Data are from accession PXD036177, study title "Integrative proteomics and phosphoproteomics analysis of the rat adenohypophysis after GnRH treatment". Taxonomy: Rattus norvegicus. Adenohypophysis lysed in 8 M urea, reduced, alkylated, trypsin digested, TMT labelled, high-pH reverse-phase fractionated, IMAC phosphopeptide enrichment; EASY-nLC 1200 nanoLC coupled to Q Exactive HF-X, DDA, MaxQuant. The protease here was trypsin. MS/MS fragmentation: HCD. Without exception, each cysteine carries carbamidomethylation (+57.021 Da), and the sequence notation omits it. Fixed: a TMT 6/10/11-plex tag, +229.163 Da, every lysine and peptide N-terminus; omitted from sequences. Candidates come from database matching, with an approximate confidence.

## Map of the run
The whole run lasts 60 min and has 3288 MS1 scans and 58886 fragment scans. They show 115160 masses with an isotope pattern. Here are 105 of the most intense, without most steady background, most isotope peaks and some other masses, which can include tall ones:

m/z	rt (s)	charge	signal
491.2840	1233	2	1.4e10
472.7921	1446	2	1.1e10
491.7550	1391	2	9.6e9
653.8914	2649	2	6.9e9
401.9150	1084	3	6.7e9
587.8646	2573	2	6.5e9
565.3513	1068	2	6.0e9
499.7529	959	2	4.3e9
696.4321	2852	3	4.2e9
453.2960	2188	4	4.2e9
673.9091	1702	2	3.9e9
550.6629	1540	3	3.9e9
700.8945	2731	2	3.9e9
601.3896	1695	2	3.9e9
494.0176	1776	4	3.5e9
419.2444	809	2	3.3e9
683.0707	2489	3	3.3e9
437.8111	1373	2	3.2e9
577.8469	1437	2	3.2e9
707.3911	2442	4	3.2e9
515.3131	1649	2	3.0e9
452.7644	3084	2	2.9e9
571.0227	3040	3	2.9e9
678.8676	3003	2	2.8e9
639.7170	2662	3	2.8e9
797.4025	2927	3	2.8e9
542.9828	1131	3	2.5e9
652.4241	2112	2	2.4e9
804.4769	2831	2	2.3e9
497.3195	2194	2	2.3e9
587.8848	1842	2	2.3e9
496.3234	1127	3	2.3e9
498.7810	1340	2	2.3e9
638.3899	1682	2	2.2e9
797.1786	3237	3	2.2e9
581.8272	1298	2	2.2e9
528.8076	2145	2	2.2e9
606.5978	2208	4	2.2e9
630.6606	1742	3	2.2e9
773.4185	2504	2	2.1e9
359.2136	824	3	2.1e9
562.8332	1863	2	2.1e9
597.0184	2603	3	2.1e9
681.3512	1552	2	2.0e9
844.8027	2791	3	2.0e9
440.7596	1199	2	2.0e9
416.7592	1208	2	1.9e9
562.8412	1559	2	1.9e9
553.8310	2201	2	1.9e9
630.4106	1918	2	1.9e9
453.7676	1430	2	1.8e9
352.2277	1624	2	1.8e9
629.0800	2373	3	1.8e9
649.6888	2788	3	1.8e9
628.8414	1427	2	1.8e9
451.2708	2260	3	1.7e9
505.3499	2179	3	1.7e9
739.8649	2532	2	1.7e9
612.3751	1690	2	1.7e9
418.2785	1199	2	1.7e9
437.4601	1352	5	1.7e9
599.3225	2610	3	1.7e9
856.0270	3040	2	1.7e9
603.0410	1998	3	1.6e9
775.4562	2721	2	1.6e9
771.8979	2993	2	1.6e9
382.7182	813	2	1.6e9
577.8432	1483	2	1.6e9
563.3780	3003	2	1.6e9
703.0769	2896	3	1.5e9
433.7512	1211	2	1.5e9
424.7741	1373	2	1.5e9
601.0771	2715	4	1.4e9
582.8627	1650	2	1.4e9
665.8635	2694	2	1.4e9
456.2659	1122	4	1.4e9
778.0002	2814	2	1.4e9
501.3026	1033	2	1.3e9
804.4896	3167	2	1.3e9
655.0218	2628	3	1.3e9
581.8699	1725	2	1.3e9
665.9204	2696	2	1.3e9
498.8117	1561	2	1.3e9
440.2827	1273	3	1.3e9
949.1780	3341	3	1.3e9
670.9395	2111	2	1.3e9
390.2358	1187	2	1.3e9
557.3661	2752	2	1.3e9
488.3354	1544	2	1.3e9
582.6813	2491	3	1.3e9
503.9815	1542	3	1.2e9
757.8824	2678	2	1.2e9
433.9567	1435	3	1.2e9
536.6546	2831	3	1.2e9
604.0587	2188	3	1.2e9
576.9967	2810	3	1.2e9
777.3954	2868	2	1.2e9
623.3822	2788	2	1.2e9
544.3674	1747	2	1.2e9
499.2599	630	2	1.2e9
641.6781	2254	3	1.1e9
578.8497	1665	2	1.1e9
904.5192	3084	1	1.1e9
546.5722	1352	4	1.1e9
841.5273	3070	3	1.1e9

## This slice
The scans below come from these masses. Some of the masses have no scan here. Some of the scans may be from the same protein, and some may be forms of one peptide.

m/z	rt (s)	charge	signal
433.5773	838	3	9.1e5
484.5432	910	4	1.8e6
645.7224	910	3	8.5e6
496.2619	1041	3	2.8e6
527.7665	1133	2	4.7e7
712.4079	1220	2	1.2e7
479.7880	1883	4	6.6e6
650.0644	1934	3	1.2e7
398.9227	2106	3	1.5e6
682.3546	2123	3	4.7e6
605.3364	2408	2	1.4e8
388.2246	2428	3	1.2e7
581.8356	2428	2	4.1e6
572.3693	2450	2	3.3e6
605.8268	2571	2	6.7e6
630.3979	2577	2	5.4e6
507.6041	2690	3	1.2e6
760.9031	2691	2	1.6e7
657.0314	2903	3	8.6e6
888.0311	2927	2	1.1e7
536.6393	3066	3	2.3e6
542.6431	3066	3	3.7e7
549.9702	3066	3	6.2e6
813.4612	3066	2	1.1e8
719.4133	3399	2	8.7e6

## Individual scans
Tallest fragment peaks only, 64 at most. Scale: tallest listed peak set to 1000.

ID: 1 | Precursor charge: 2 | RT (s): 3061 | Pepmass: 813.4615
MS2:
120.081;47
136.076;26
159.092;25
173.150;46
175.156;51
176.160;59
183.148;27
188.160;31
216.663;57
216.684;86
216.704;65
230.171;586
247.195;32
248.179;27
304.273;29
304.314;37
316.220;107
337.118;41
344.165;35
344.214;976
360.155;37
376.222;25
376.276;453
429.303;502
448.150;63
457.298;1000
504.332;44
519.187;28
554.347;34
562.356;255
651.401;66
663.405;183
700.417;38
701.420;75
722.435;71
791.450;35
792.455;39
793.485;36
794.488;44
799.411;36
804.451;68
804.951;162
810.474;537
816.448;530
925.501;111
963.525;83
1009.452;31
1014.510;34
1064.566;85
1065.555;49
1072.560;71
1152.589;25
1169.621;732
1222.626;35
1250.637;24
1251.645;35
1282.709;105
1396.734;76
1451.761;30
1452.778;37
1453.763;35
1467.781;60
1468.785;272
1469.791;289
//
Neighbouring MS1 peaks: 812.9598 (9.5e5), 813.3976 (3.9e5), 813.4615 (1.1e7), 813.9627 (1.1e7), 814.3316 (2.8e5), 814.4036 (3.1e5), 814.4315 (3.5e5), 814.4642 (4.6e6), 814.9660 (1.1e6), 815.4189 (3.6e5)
Fragment annotation: b2 457.298; b1 344.214; y7 1169.621; tag ion 230.171; y4 810.474; b5 816.448; a2 429.303; y1 376.276; y2 562.356; y3 663.405; prec-NH3²⁺ 804.951; y5 925.501; a1 316.220; y8 1282.709; b7 1064.566; b4 701.420; y6 1072.560; prec-H2O²⁺ 804.451; imm. F 120.081; y4-H2O 792.455; internal PFD 360.155; b8 iso1 1251.645; b3 554.347; y7-NH3 1152.589; imm. W 159.092; b8 1250.637
Top hit: NLPFDFTWK
Certainty: confident

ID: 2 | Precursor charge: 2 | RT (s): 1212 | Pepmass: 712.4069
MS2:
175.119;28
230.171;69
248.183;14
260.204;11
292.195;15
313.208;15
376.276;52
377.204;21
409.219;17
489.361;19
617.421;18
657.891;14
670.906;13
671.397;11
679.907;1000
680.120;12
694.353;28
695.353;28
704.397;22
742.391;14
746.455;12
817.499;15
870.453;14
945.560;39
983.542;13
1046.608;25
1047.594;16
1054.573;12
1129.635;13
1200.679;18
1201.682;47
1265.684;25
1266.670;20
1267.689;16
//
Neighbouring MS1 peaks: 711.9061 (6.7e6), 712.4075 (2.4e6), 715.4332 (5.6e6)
Fragment annotation: tag ion 230.171; y1 376.276; b1 377.204; y7 1047.594
Top hit: M[+15.9949]TGRDIEK
Certainty: possible
Runners-up: M[+15.9949]AAAESQLK with an M+1 precursor (unlikely)

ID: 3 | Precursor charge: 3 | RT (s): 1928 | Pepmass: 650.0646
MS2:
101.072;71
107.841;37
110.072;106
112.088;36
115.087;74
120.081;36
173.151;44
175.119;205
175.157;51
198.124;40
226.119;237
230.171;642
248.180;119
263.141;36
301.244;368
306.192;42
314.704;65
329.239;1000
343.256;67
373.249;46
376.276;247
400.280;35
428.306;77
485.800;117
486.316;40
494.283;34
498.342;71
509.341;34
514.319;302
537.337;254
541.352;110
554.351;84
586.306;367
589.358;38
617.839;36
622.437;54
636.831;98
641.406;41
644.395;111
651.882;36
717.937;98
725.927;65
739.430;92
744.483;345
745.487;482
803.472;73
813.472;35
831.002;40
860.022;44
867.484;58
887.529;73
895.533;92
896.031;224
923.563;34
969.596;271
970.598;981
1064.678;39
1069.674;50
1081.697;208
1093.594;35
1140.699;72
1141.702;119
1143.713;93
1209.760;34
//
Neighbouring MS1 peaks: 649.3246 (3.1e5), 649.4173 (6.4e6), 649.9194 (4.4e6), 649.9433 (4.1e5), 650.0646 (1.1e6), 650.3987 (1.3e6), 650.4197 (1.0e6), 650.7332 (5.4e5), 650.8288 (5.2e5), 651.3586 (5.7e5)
Fragment annotation: tag ion 230.171; b3 514.319; y7 1081.697; y1 175.119; prec-NH3³⁺ 644.395; y7²⁺ 541.352; y10²⁺ 717.937; b5 739.430; y5²⁺ 428.306; y12²⁺ 803.472; b12²⁺ 887.529; imm. Q 101.072; y4 498.342; b1 343.256; b9²⁺ 725.927; b6 867.484; b11²⁺ 831.002; a3 486.316; y7-NH3 1064.678; imm. R-NH3 112.088; b8 1093.594; b2 400.280; y8 1209.760
Top hit: LGNPQQPEKPLIR
Certainty: confident

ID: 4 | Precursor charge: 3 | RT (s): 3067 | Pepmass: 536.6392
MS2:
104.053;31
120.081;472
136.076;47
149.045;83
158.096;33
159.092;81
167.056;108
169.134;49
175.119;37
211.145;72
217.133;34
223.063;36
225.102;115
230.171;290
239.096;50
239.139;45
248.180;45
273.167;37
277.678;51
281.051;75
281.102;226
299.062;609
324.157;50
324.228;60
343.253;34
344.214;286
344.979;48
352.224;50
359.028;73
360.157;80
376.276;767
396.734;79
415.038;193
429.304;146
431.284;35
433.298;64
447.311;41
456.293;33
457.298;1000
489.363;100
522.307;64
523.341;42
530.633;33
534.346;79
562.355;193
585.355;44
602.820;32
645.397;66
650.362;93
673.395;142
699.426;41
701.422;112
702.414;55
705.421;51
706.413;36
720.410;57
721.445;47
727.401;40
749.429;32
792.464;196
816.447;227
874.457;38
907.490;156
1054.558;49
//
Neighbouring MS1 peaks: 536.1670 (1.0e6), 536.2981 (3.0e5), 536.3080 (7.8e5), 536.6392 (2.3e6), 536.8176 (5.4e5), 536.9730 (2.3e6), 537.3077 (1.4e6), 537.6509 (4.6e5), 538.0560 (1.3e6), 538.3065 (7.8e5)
Compared with scan 1, this peptide measures about 18.01 Da lighter. Recurring here: scan 1's b1, b2, b4, b5, y1 and y2. Shifted by that mass: scan 1's y3 to 645.397, y4 to 792.464, y5 to 907.490, y6 to 1054.558.
Fragment annotation: b2 457.298; y1 376.276; imm. F 120.081; tag ion 230.171; b1 344.214; b5 816.447; y4 792.464; y2 562.355; y5 907.490; a2 429.304; b4 701.422; imm. W 159.092; internal PFD 360.157; y4²⁺ 396.734; internal LP 211.145; y3 645.397; y6 1054.558; y2-NH3²⁺ 273.167; prec-H2O³⁺ 530.633
Top hit: NLPFDFT[-18.0106]WK
Certainty: probable

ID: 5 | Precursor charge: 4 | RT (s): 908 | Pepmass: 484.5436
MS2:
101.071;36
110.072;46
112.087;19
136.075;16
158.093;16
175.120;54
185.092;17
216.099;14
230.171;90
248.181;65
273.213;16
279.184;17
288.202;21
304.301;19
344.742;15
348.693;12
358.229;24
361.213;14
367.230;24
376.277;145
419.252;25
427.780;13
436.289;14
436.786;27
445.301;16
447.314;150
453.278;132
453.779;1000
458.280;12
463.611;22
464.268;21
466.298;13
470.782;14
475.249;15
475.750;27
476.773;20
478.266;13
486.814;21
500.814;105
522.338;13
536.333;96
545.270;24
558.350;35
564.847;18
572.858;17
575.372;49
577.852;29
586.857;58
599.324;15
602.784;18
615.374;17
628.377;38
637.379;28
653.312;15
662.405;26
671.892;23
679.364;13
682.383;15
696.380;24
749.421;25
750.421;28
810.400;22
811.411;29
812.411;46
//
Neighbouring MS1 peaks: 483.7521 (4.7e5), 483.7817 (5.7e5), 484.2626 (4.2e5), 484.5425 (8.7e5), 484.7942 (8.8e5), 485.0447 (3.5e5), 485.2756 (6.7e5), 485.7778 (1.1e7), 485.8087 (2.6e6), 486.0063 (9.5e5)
Fragment annotation: y2 447.314; y1 376.277; b5²⁺ 500.814; b6²⁺ 536.333; tag ion 230.171; b7²⁺ 586.857; y3 575.372; b8-H2O²⁺ 628.377; imm. Q 101.071; y3-NH3 558.350; b7-H2O²⁺ 577.852; b8²⁺ 637.379; b4²⁺ 436.786; y4 662.405; b9-H2O²⁺ 671.892; b2²⁺ 344.742; b4-H2O²⁺ 427.780
Top hit: KTPSQATTSQAK
Certainty: confident

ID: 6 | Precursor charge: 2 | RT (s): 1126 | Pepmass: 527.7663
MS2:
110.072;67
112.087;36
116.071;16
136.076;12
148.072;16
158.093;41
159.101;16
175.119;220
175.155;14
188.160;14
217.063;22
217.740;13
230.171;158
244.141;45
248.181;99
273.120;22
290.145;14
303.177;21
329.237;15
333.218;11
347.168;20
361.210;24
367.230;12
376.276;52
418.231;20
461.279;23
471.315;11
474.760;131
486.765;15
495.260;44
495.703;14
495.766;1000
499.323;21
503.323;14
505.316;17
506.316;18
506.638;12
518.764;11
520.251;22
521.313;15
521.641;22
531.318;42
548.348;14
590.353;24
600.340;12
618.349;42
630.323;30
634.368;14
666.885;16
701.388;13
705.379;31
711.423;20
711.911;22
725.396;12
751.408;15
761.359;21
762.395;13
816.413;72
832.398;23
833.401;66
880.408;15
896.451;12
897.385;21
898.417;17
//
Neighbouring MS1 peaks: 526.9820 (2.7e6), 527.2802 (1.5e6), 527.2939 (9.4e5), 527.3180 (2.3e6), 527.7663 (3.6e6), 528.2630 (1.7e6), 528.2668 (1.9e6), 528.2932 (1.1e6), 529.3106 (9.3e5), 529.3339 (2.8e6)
Fragment annotation: prec-CH4SO²⁺ 495.766; y1 175.119; tag ion 230.171; b6-CH4SO 816.413; b3 531.318; b4 618.349; y1-NH3 158.093; imm. R-NH3 112.087; y6-CH4SO 630.323; b1 361.210; a4 590.353; y2-NH3 273.120; b2 418.231; b6 880.408; a3 503.323; y2 290.145; b5-CH4SO 701.388; b4-H2O 600.340; a1 333.218; prec-H2O²⁺ 518.764
Top hit: MGLSM[+15.9949]DR
Certainty: confident

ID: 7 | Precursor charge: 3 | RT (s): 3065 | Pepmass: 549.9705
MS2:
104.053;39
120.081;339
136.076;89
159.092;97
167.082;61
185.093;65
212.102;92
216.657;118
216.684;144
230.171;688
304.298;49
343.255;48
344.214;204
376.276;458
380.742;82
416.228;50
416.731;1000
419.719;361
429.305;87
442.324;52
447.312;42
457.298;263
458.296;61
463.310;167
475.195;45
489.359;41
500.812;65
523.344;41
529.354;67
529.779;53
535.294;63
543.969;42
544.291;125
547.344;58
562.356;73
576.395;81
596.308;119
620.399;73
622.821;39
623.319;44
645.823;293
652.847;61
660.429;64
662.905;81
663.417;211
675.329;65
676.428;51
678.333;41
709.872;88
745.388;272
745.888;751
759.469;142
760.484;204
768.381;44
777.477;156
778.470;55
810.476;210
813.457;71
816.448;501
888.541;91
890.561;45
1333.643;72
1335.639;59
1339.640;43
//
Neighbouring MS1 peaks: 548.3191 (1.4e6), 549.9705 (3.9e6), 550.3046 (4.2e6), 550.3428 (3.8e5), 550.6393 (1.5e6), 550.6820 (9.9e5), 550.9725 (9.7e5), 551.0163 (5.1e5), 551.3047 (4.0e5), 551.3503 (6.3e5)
Compared with scan 1, the neutral mass is about 21.98 Da heavier. Recurring here: scan 1's b1, b2, y1, y2 and y4.
Fragment annotation: tag ion 230.171; y1 376.276; imm. F 120.081; b2 457.298; y4 810.476; b1 344.214; prec-NH3³⁺ 544.291; y7²⁺ 596.308; imm. W 159.092; a2 429.305; y2 562.356; y8²⁺ 652.847; prec-H2O³⁺ 543.969
Top hit: NLPFDFTWK plus a sodium ion in place of a proton (+21.982 Da), site not determined
Certainty: probable

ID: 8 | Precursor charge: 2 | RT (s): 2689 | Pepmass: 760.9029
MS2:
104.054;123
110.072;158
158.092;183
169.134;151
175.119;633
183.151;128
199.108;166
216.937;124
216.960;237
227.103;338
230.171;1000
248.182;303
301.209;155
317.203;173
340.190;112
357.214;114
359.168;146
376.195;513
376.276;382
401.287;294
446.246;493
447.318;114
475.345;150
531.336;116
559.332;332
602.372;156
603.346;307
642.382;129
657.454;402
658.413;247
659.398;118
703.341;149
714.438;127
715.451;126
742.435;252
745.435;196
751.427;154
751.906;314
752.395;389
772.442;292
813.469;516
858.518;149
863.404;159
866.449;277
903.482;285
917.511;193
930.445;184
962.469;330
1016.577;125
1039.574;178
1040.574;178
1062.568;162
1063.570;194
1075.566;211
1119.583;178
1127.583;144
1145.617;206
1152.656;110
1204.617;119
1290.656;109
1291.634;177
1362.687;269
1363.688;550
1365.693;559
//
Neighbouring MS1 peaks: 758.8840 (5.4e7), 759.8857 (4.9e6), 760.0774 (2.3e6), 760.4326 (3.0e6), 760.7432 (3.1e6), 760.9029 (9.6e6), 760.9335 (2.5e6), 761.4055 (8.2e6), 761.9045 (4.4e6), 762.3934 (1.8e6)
Fragment annotation: tag ion 230.171; y1 175.119; y4 376.195; b2 446.246; prec-NH3²⁺ 752.395; b3 559.332; y9 962.469; prec-H2O²⁺ 751.906; b5 772.442; b6 903.482; y10 1075.566; b8 1145.617; y1-NH3 158.092; b1 317.203; y8 863.404; y4-NH3 359.168; b8-H2O 1127.583; b7 1016.577; imm. M 104.054; y11 1204.617; a3 531.336
Top hit: SEIVNMLEGSGR
Certainty: confident
Looks chimeric with: ATISLSDSDLLR, charge 2, m/z 760.43; its peaks: y3 401.287; b4 602.372; y5 603.346; b7 917.511; b9 1119.583

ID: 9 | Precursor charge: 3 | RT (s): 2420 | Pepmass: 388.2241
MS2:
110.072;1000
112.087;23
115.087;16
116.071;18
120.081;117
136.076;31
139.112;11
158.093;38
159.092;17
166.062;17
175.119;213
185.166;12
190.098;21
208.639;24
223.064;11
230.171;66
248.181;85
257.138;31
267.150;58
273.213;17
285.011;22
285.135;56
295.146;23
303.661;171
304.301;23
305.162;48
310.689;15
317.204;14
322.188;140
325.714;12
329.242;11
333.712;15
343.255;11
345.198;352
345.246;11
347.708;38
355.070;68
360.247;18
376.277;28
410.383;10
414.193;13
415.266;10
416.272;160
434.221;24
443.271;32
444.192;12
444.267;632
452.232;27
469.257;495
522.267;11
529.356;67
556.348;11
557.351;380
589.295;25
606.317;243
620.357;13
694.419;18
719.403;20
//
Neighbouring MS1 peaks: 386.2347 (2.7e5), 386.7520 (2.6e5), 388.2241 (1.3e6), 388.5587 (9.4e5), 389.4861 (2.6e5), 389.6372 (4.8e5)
Fragment annotation: imm. H 110.072; b2 444.267; y3 469.257; b3 557.351; b1 345.198; y4 606.317; y1 175.119; y4²⁺ 303.661; a2 416.272; y2 322.188; imm. F 120.081; a3 529.356; tag ion 230.171; internal HF 285.135; y2-NH3 305.162; y1-NH3 158.093; b4²⁺ 347.708; internal HF-CO 257.138; y3-NH3 452.232; y4-NH3 589.295; imm. R-NH3 112.087; y4-NH3²⁺ 295.146; y5 719.403; a1 317.204
Top hit: DVIHFFR
Certainty: confident

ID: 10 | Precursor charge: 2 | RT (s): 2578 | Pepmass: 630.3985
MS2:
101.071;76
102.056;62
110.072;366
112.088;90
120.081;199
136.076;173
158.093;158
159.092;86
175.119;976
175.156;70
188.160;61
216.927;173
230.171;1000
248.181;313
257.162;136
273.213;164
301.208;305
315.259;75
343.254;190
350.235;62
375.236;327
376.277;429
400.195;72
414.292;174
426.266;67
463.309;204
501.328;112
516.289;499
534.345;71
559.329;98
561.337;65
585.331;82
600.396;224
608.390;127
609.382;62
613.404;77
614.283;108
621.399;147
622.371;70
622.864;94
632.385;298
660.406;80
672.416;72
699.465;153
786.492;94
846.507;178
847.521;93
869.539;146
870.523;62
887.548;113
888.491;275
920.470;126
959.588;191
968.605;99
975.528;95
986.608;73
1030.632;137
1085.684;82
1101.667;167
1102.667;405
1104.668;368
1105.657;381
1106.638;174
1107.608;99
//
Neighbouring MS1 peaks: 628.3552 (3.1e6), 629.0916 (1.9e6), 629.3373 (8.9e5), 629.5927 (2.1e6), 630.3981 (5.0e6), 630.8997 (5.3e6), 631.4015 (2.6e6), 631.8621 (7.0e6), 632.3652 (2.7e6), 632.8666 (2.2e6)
Fragment annotation: tag ion 230.171; y1 175.119; b1 301.208; b4 600.396; y9 959.588; y8 846.507; b2 414.292; a1 273.213; y1-NH3 158.093; b5 699.465; prec-H2O²⁺ 621.399; b7-H2O 869.539; y2-NH3 257.162; b7 887.548; b3 501.328; b8-H2O 968.605; b6 786.492; imm. R-NH3 112.088; b9 1085.684; y6 660.406; b8 986.608; y5 561.337
Top hit: ALSVVSTVVR
Certainty: confident

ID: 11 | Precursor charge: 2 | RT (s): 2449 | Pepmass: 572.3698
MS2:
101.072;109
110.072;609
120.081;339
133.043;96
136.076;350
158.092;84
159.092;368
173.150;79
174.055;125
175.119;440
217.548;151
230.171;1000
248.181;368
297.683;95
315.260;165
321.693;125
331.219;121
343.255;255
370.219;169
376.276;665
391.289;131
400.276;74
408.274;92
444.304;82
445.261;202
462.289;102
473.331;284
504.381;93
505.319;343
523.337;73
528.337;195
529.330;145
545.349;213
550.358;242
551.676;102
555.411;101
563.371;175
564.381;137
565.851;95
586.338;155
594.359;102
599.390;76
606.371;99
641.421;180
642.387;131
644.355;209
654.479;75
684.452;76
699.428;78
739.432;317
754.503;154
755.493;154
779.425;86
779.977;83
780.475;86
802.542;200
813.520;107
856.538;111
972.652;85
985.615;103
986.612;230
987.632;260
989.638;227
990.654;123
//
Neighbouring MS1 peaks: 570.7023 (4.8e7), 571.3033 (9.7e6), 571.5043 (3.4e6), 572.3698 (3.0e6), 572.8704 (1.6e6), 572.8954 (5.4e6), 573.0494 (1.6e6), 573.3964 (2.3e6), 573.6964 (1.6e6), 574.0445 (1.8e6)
Fragment annotation: tag ion 230.171; y1 175.119; b3 545.349; prec-H2O²⁺ 563.371; b5 755.493; b1 331.219; b6 856.538; y7 813.520; y1-NH3 158.092; b2 444.304; y5 599.390
Top hit: TLTPLTLR
Certainty: probable

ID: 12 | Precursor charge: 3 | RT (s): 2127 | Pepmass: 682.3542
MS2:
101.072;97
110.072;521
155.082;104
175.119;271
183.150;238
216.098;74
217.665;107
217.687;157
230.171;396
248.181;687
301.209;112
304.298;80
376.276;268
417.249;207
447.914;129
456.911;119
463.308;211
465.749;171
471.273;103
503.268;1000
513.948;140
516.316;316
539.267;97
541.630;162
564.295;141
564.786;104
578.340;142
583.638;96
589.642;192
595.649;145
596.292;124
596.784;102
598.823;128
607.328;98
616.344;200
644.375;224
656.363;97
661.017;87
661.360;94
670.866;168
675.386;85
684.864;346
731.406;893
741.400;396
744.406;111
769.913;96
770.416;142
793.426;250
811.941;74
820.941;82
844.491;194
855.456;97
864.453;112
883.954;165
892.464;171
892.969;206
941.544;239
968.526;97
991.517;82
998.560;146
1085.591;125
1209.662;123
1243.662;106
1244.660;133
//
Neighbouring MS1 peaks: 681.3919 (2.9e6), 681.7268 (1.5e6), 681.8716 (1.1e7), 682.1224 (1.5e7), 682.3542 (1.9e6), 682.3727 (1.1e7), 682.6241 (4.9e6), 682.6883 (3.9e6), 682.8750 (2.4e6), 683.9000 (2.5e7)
Fragment annotation: imm. H 110.072; tag ion 230.171; y4 741.400; y1 376.276; b5 793.426; y2 463.308; b6²⁺ 465.749; y3 578.340; b8²⁺ 596.292; y6 968.526; b7²⁺ 539.267; prec-CH4SO³⁺ 661.017
Top hit: SFSLEHM[+15.9949]NIYDSK
Certainty: confident

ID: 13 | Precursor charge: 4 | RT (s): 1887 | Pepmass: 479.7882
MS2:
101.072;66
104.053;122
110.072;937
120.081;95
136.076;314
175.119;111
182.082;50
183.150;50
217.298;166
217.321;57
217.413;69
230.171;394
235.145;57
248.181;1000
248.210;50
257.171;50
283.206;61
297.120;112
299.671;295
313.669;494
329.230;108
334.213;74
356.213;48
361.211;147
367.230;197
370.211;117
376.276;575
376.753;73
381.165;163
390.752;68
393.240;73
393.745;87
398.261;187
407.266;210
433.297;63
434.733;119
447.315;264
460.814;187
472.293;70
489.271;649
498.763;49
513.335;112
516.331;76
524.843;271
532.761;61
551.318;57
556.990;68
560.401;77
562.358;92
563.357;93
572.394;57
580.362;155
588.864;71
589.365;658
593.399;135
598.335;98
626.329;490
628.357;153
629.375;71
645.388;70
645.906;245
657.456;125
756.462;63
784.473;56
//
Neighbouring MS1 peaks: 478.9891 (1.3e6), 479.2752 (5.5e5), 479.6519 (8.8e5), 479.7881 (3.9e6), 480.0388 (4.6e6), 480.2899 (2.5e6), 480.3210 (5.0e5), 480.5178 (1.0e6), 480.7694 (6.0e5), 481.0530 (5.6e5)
Fragment annotation: imm. H 110.072; y5²⁺ iso1 589.365; y1 376.276; b3²⁺ 313.669; b3 626.329; tag ion 230.171; b1 367.230; b5²⁺ 434.733; b4²⁺ 370.211; a3 598.335; y5²⁺ 588.864; imm. Q 101.072
Top hit: HCVLEWQKK with an M+1 precursor
Certainty: probable

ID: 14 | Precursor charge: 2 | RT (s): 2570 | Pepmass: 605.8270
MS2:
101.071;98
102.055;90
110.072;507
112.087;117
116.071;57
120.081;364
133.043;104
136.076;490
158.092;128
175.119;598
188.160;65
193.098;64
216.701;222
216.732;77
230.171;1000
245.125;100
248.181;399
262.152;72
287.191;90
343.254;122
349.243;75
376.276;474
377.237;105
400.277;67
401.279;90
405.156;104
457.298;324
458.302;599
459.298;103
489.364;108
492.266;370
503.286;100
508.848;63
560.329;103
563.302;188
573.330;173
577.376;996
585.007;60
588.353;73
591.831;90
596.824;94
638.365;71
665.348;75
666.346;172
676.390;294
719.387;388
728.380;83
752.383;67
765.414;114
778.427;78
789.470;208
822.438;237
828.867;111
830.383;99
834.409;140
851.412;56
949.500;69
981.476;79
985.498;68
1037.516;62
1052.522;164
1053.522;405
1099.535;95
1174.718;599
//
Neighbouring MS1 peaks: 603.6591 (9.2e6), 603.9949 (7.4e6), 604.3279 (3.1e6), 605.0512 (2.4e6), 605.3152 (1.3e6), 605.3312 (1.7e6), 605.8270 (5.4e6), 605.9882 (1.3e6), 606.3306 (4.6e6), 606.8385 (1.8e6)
Fragment annotation: tag ion 230.171; y1 175.119; y6 719.387; b2 492.266; imm. F 120.081; b4 676.390; b5 789.470; b3 563.302; y7 834.409; y1-NH3 158.092; imm. R-NH3 112.087; b1 377.237; imm. C(cam) 133.043; y3-NH3 405.156; y2-NH3 245.125; prec-H2O²⁺ 596.824; a1 349.243; y2 262.152; b6 949.500
Top hit: FN[+0.9840]AILCSR
Certainty: confident

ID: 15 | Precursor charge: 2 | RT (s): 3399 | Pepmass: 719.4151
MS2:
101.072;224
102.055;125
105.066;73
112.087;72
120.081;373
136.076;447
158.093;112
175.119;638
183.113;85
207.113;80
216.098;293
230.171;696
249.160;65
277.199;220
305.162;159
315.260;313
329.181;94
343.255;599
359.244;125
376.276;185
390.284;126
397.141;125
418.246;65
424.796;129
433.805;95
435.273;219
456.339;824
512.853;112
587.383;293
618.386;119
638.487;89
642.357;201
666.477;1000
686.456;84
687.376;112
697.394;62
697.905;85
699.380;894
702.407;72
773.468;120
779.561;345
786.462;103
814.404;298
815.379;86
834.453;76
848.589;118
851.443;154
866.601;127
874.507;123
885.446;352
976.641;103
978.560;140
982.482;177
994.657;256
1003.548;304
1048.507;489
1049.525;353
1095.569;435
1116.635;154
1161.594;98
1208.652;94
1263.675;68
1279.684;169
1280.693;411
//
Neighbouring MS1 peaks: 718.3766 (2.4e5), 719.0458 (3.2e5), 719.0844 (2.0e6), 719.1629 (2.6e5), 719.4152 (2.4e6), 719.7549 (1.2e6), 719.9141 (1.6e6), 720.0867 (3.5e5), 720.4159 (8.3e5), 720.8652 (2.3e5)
Fragment annotation: b2 456.339; tag ion 230.171; y1 175.119; b1 343.255; y8 1095.569; imm. F 120.081; a1 315.260; b6 1003.548; b3 587.383; y3 435.273; y7 982.482; y2-NH3 305.162; b7 1116.635; y6 851.443; imm. E 102.055; b5 874.507; y1-NH3 158.093; imm. R-NH3 112.087; y3-NH3 418.246
Top hit: ILMWTELFR
Certainty: confident

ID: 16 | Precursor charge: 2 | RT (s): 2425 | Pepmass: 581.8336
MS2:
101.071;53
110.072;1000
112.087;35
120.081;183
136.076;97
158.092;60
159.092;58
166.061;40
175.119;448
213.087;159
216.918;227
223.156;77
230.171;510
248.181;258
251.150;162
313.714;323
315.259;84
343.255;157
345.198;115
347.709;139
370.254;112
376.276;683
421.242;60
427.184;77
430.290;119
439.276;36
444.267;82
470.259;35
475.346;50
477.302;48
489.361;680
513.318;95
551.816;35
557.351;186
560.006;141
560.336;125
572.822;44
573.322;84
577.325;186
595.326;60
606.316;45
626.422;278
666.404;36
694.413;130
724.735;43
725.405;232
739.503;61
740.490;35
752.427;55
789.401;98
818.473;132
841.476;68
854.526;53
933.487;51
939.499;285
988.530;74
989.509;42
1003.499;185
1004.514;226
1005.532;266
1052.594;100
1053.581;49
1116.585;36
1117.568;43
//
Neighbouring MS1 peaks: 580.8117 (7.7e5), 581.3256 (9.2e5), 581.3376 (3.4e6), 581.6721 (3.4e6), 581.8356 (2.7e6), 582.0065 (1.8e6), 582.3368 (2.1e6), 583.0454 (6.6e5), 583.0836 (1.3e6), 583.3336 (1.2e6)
Same neutral mass as scan 9, at another charge and at about the same time. The peaks in common include that scan's b1, b2, b3, b4²⁺, y1 and y4.
Fragment annotation: imm. H 110.072; tag ion 230.171; y1 175.119; b3 557.351; imm. F 120.081; b4²⁺ 347.709; y6 818.473; b4 694.413; b1 345.198; prec-NH3²⁺ 573.322; b2 444.267; b5 841.476; y1-NH3 158.092; b5²⁺ 421.242; y4 606.316; imm. R-NH3 112.087
Top hit: DVIHFFR
Certainty: confident
Looks chimeric with: ISM[+15.9949]PDVDLHIK, charge 3, m/z 581.34; its peaks: y1 376.276; b2 430.290; y2 489.361; b3 577.325; y3 626.422; y4 739.503; b5 789.401; b7 1003.499; b8 1116.585

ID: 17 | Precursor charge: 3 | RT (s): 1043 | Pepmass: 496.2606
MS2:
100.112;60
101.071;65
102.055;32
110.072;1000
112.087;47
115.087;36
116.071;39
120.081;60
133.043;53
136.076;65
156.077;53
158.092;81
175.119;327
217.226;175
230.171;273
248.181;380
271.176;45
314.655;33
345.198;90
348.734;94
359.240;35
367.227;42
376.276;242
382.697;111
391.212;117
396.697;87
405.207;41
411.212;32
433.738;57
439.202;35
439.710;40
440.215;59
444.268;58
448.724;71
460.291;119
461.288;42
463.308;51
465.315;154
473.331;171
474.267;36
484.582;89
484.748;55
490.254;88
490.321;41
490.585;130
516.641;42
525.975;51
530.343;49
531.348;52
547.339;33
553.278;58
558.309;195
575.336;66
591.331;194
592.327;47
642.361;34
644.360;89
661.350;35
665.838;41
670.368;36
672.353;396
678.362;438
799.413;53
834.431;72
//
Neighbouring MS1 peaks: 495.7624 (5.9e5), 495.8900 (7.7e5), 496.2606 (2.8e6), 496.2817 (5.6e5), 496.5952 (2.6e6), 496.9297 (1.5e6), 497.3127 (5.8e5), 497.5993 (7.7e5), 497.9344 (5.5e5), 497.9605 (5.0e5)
Fragment annotation: imm. H 110.072; y6 678.362; b4 672.353; y1 175.119; tag ion 230.171; b3 558.309; y5 591.331; prec-NH3³⁺ 490.585; y4 460.291; b1 345.198; a4 644.360; prec-H2O³⁺ 490.254; b5-NH3²⁺ 396.697; y1-NH3 158.092; b6²⁺ 448.724; b6-NH3²⁺ 440.215; b2 444.268; imm. R-NH3 112.087; y2-NH3 271.176; b5²⁺ 405.207; y3 359.240
Top hit: DVNNHSMTAIR
Certainty: confident

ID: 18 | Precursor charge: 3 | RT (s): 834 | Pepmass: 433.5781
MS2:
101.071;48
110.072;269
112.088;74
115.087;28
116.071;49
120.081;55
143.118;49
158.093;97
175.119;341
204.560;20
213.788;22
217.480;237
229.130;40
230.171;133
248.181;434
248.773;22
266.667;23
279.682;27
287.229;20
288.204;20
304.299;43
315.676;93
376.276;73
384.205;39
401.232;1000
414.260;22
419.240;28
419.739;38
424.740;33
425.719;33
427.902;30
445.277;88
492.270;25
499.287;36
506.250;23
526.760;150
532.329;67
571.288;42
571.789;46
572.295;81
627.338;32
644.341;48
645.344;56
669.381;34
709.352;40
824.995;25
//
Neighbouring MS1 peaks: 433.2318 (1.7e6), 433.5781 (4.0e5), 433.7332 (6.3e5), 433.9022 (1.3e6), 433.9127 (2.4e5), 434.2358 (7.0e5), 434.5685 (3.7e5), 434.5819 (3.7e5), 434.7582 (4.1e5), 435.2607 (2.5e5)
Fragment annotation: y1 175.119; imm. H 110.072; tag ion 230.171; y1-NH3 158.093; b3²⁺ 315.676; imm. R-NH3 112.088; y4 532.329; imm. F 120.081; b4²⁺ 384.205; y5 669.381; prec-NH3³⁺ 427.902; internal RDHP 506.250; y4²⁺ 266.667; y2 288.204
Top hit: ERDHPFLR
Certainty: probable

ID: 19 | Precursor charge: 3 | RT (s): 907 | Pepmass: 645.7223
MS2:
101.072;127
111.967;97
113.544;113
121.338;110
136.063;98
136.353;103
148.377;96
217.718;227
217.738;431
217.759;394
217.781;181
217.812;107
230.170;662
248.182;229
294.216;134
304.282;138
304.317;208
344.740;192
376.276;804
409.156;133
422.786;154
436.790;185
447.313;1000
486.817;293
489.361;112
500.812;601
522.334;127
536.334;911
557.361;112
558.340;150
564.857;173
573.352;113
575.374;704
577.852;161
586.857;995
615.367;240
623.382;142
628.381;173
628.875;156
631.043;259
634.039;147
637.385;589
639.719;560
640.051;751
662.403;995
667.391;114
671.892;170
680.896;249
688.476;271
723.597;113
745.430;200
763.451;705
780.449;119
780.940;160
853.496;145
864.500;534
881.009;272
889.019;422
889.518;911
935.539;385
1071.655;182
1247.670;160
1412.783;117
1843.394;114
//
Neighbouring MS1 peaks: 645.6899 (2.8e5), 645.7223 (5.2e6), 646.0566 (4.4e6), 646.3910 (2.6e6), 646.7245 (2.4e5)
Same neutral mass as scan 5, at another charge and at about the same time. The peaks in common include that scan's b5²⁺, b6²⁺, b7²⁺, b8²⁺, y1, y2, y3 and y4.
Fragment annotation: y2 447.313; b7²⁺ 586.857; y4 662.403; b6²⁺ 536.334; y1 376.276; prec-NH3³⁺ 640.051; y5 763.451; y3 575.374; tag ion 230.170; b5²⁺ 500.812; b8²⁺ 637.385; prec-H2O³⁺ 639.719; y6 864.500; y7 935.539; b2 688.476; b9²⁺ 680.896; y5-H2O 745.430; b2²⁺ 344.740; b4²⁺ 436.790; b6 1071.655; b8-H2O²⁺ 628.381; b9-H2O²⁺ 671.892; b7-H2O²⁺ 577.852; y10 1247.670; b8-NH3²⁺ 628.875; y3-NH3 558.340; b1²⁺ 294.216; imm. Q 101.072; b11²⁺ 780.449; y3-H2O 557.361
Top hit: KTPSQATTSQAK
Certainty: confident

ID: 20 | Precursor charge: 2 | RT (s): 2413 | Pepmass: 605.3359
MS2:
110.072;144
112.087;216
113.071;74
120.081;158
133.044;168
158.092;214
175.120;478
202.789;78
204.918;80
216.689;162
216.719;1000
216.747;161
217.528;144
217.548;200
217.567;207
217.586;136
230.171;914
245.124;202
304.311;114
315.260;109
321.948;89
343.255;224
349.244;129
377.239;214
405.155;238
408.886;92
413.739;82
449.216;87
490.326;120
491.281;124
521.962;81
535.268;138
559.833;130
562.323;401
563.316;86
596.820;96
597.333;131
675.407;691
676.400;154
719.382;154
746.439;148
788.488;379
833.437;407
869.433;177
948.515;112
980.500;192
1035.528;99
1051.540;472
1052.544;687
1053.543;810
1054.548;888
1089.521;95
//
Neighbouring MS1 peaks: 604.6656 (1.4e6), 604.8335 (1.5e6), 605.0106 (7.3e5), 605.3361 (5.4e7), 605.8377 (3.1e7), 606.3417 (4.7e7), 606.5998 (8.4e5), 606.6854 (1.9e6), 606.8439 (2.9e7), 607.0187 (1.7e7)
Relative to scan 14, the neutral mass is about 0.98 Da lighter. Recurring here: scan 14's b1, y1 and y6. Shifted by that mass: scan 14's b2 to 491.281, b3 to 562.323, b4 to 675.407, b5 to 788.488, b6 to 948.515.
Fragment annotation: tag ion 230.171; b4 675.407; y1 175.120; y7 833.437; b3 562.323; b5 788.488; y3-NH3 405.155; imm. R-NH3 112.087; b1 377.239; y1-NH3 158.092; y2-NH3 245.124; imm. C(cam) 133.044; imm. F 120.081; y6 719.382; y4 535.268; a1 349.244; b2 491.281; b6 948.515; prec-NH3²⁺ 596.820
Top hit: FNAILCSR
Certainty: confident

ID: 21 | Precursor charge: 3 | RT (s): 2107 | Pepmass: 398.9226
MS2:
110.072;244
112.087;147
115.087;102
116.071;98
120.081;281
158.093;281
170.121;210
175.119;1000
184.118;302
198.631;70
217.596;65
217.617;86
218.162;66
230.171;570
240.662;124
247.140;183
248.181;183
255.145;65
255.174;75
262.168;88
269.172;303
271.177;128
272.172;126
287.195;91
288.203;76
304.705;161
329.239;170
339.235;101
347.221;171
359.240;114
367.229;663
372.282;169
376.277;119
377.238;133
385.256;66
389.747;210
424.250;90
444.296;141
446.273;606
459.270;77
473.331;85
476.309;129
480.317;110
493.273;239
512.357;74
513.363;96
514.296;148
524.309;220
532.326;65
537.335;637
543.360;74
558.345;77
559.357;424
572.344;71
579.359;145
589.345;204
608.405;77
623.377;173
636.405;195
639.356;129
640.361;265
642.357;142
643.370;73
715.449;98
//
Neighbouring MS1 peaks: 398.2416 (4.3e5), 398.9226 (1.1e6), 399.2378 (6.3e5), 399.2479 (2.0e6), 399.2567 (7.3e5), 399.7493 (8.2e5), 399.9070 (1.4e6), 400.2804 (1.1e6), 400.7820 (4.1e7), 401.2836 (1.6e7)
Fragment annotation: y1 175.119; b1 367.229; b3 537.335; y4 446.273; tag ion 230.171; y5 559.357; b3²⁺ 269.172; b1²⁺ 184.118; y1-NH3 158.093; imm. H 110.072; b4 636.405; imm. R-NH3 112.087; y2-NH3 271.177; b2²⁺ 240.662; y3 359.240; b2 480.317; a1 339.235; y7 715.449; a4 608.405; y2 288.203
Top hit: HLGVLSALR
Certainty: confident

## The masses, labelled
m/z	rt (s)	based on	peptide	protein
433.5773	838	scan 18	ERDHPFLR	Mycbp2
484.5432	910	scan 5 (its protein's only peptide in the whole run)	KTPSQATTSQAK	Mboat7 (rests on one peptide)
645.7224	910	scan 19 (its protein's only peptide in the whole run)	KTPSQATTSQAK	Mboat7 (rests on one peptide)
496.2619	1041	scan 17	DVNNHSMTAIR	Mycbp2
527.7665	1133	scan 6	MGLSM[+15.9949]DR	Hnrnpm (or a close relative)
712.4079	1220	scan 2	M[+15.9949]TGRDIEK (uncertain)	Anxa11, if the peptide is right
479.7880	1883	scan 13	HCVLEWQKK with an M+1 precursor	Mycbp2
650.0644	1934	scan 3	LGNPQQPEKPLIR	Mre11
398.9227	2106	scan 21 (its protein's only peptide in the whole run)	HLGVLSALR	Slc25a16 (rests on one peptide)
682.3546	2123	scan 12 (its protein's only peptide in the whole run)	SFSLEHM[+15.9949]NIYDSK	Enpp5 (rests on one peptide)
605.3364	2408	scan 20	FNAILCSR	Anxa11
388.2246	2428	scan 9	DVIHFFR	Mre11
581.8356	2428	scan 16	DVIHFFR	Mre11
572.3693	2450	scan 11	TLTPLTLR	Ank1
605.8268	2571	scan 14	FN[+0.9840]AILCSR	Anxa11
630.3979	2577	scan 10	ALSVVSTVVR	Mycbp2
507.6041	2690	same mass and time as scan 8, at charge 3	SEIVNMLEGSGR	Ank1
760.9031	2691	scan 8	SEIVNMLEGSGR	Ank1
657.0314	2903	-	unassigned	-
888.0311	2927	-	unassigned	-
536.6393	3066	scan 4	NLPFDFT[-18.0106]WK	Hnrnpm
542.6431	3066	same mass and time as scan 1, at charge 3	NLPFDFTWK	Hnrnpm
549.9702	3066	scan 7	NLPFDFTWK with a sodium ion in place of a proton (+21.982 Da) (unlocalised)	Hnrnpm
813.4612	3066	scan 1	NLPFDFTWK	Hnrnpm
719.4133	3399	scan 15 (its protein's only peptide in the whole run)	ILMWTELFR	Ndufs8 (rests on one peptide)

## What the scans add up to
- Scans 1, 4, 6 and 7: 2 peptides of Heterogeneous nuclear ribonucleoprotein M (Hnrnpm, Q62826). These scans cover residues 485-491 and 619-627 of its 690 residues. 1 of the peptides could also come from a close relative.
- Scans 3, 9 and 16: 2 peptides of Double-strand break repair protein MRE11 (Mre11, Q9JIM0). These scans cover residues 352-364 and 394-400 of its 706 residues.
- Scans 8 and 11: 2 peptides of Ankyrin 1 (Ank1, A0A8I5ZJ94). These scans cover residues 1419-1426 and 1518-1529 of its 1908 residues.
- Scans 10, 13, 17 and 18: 4 peptides of RCR-type E3 ubiquitin transferase (Mycbp2, A0A8I6A2N3). These scans cover residues 272-280, 543-553, 2022-2031 and 2717-2724 of its 4865 residues.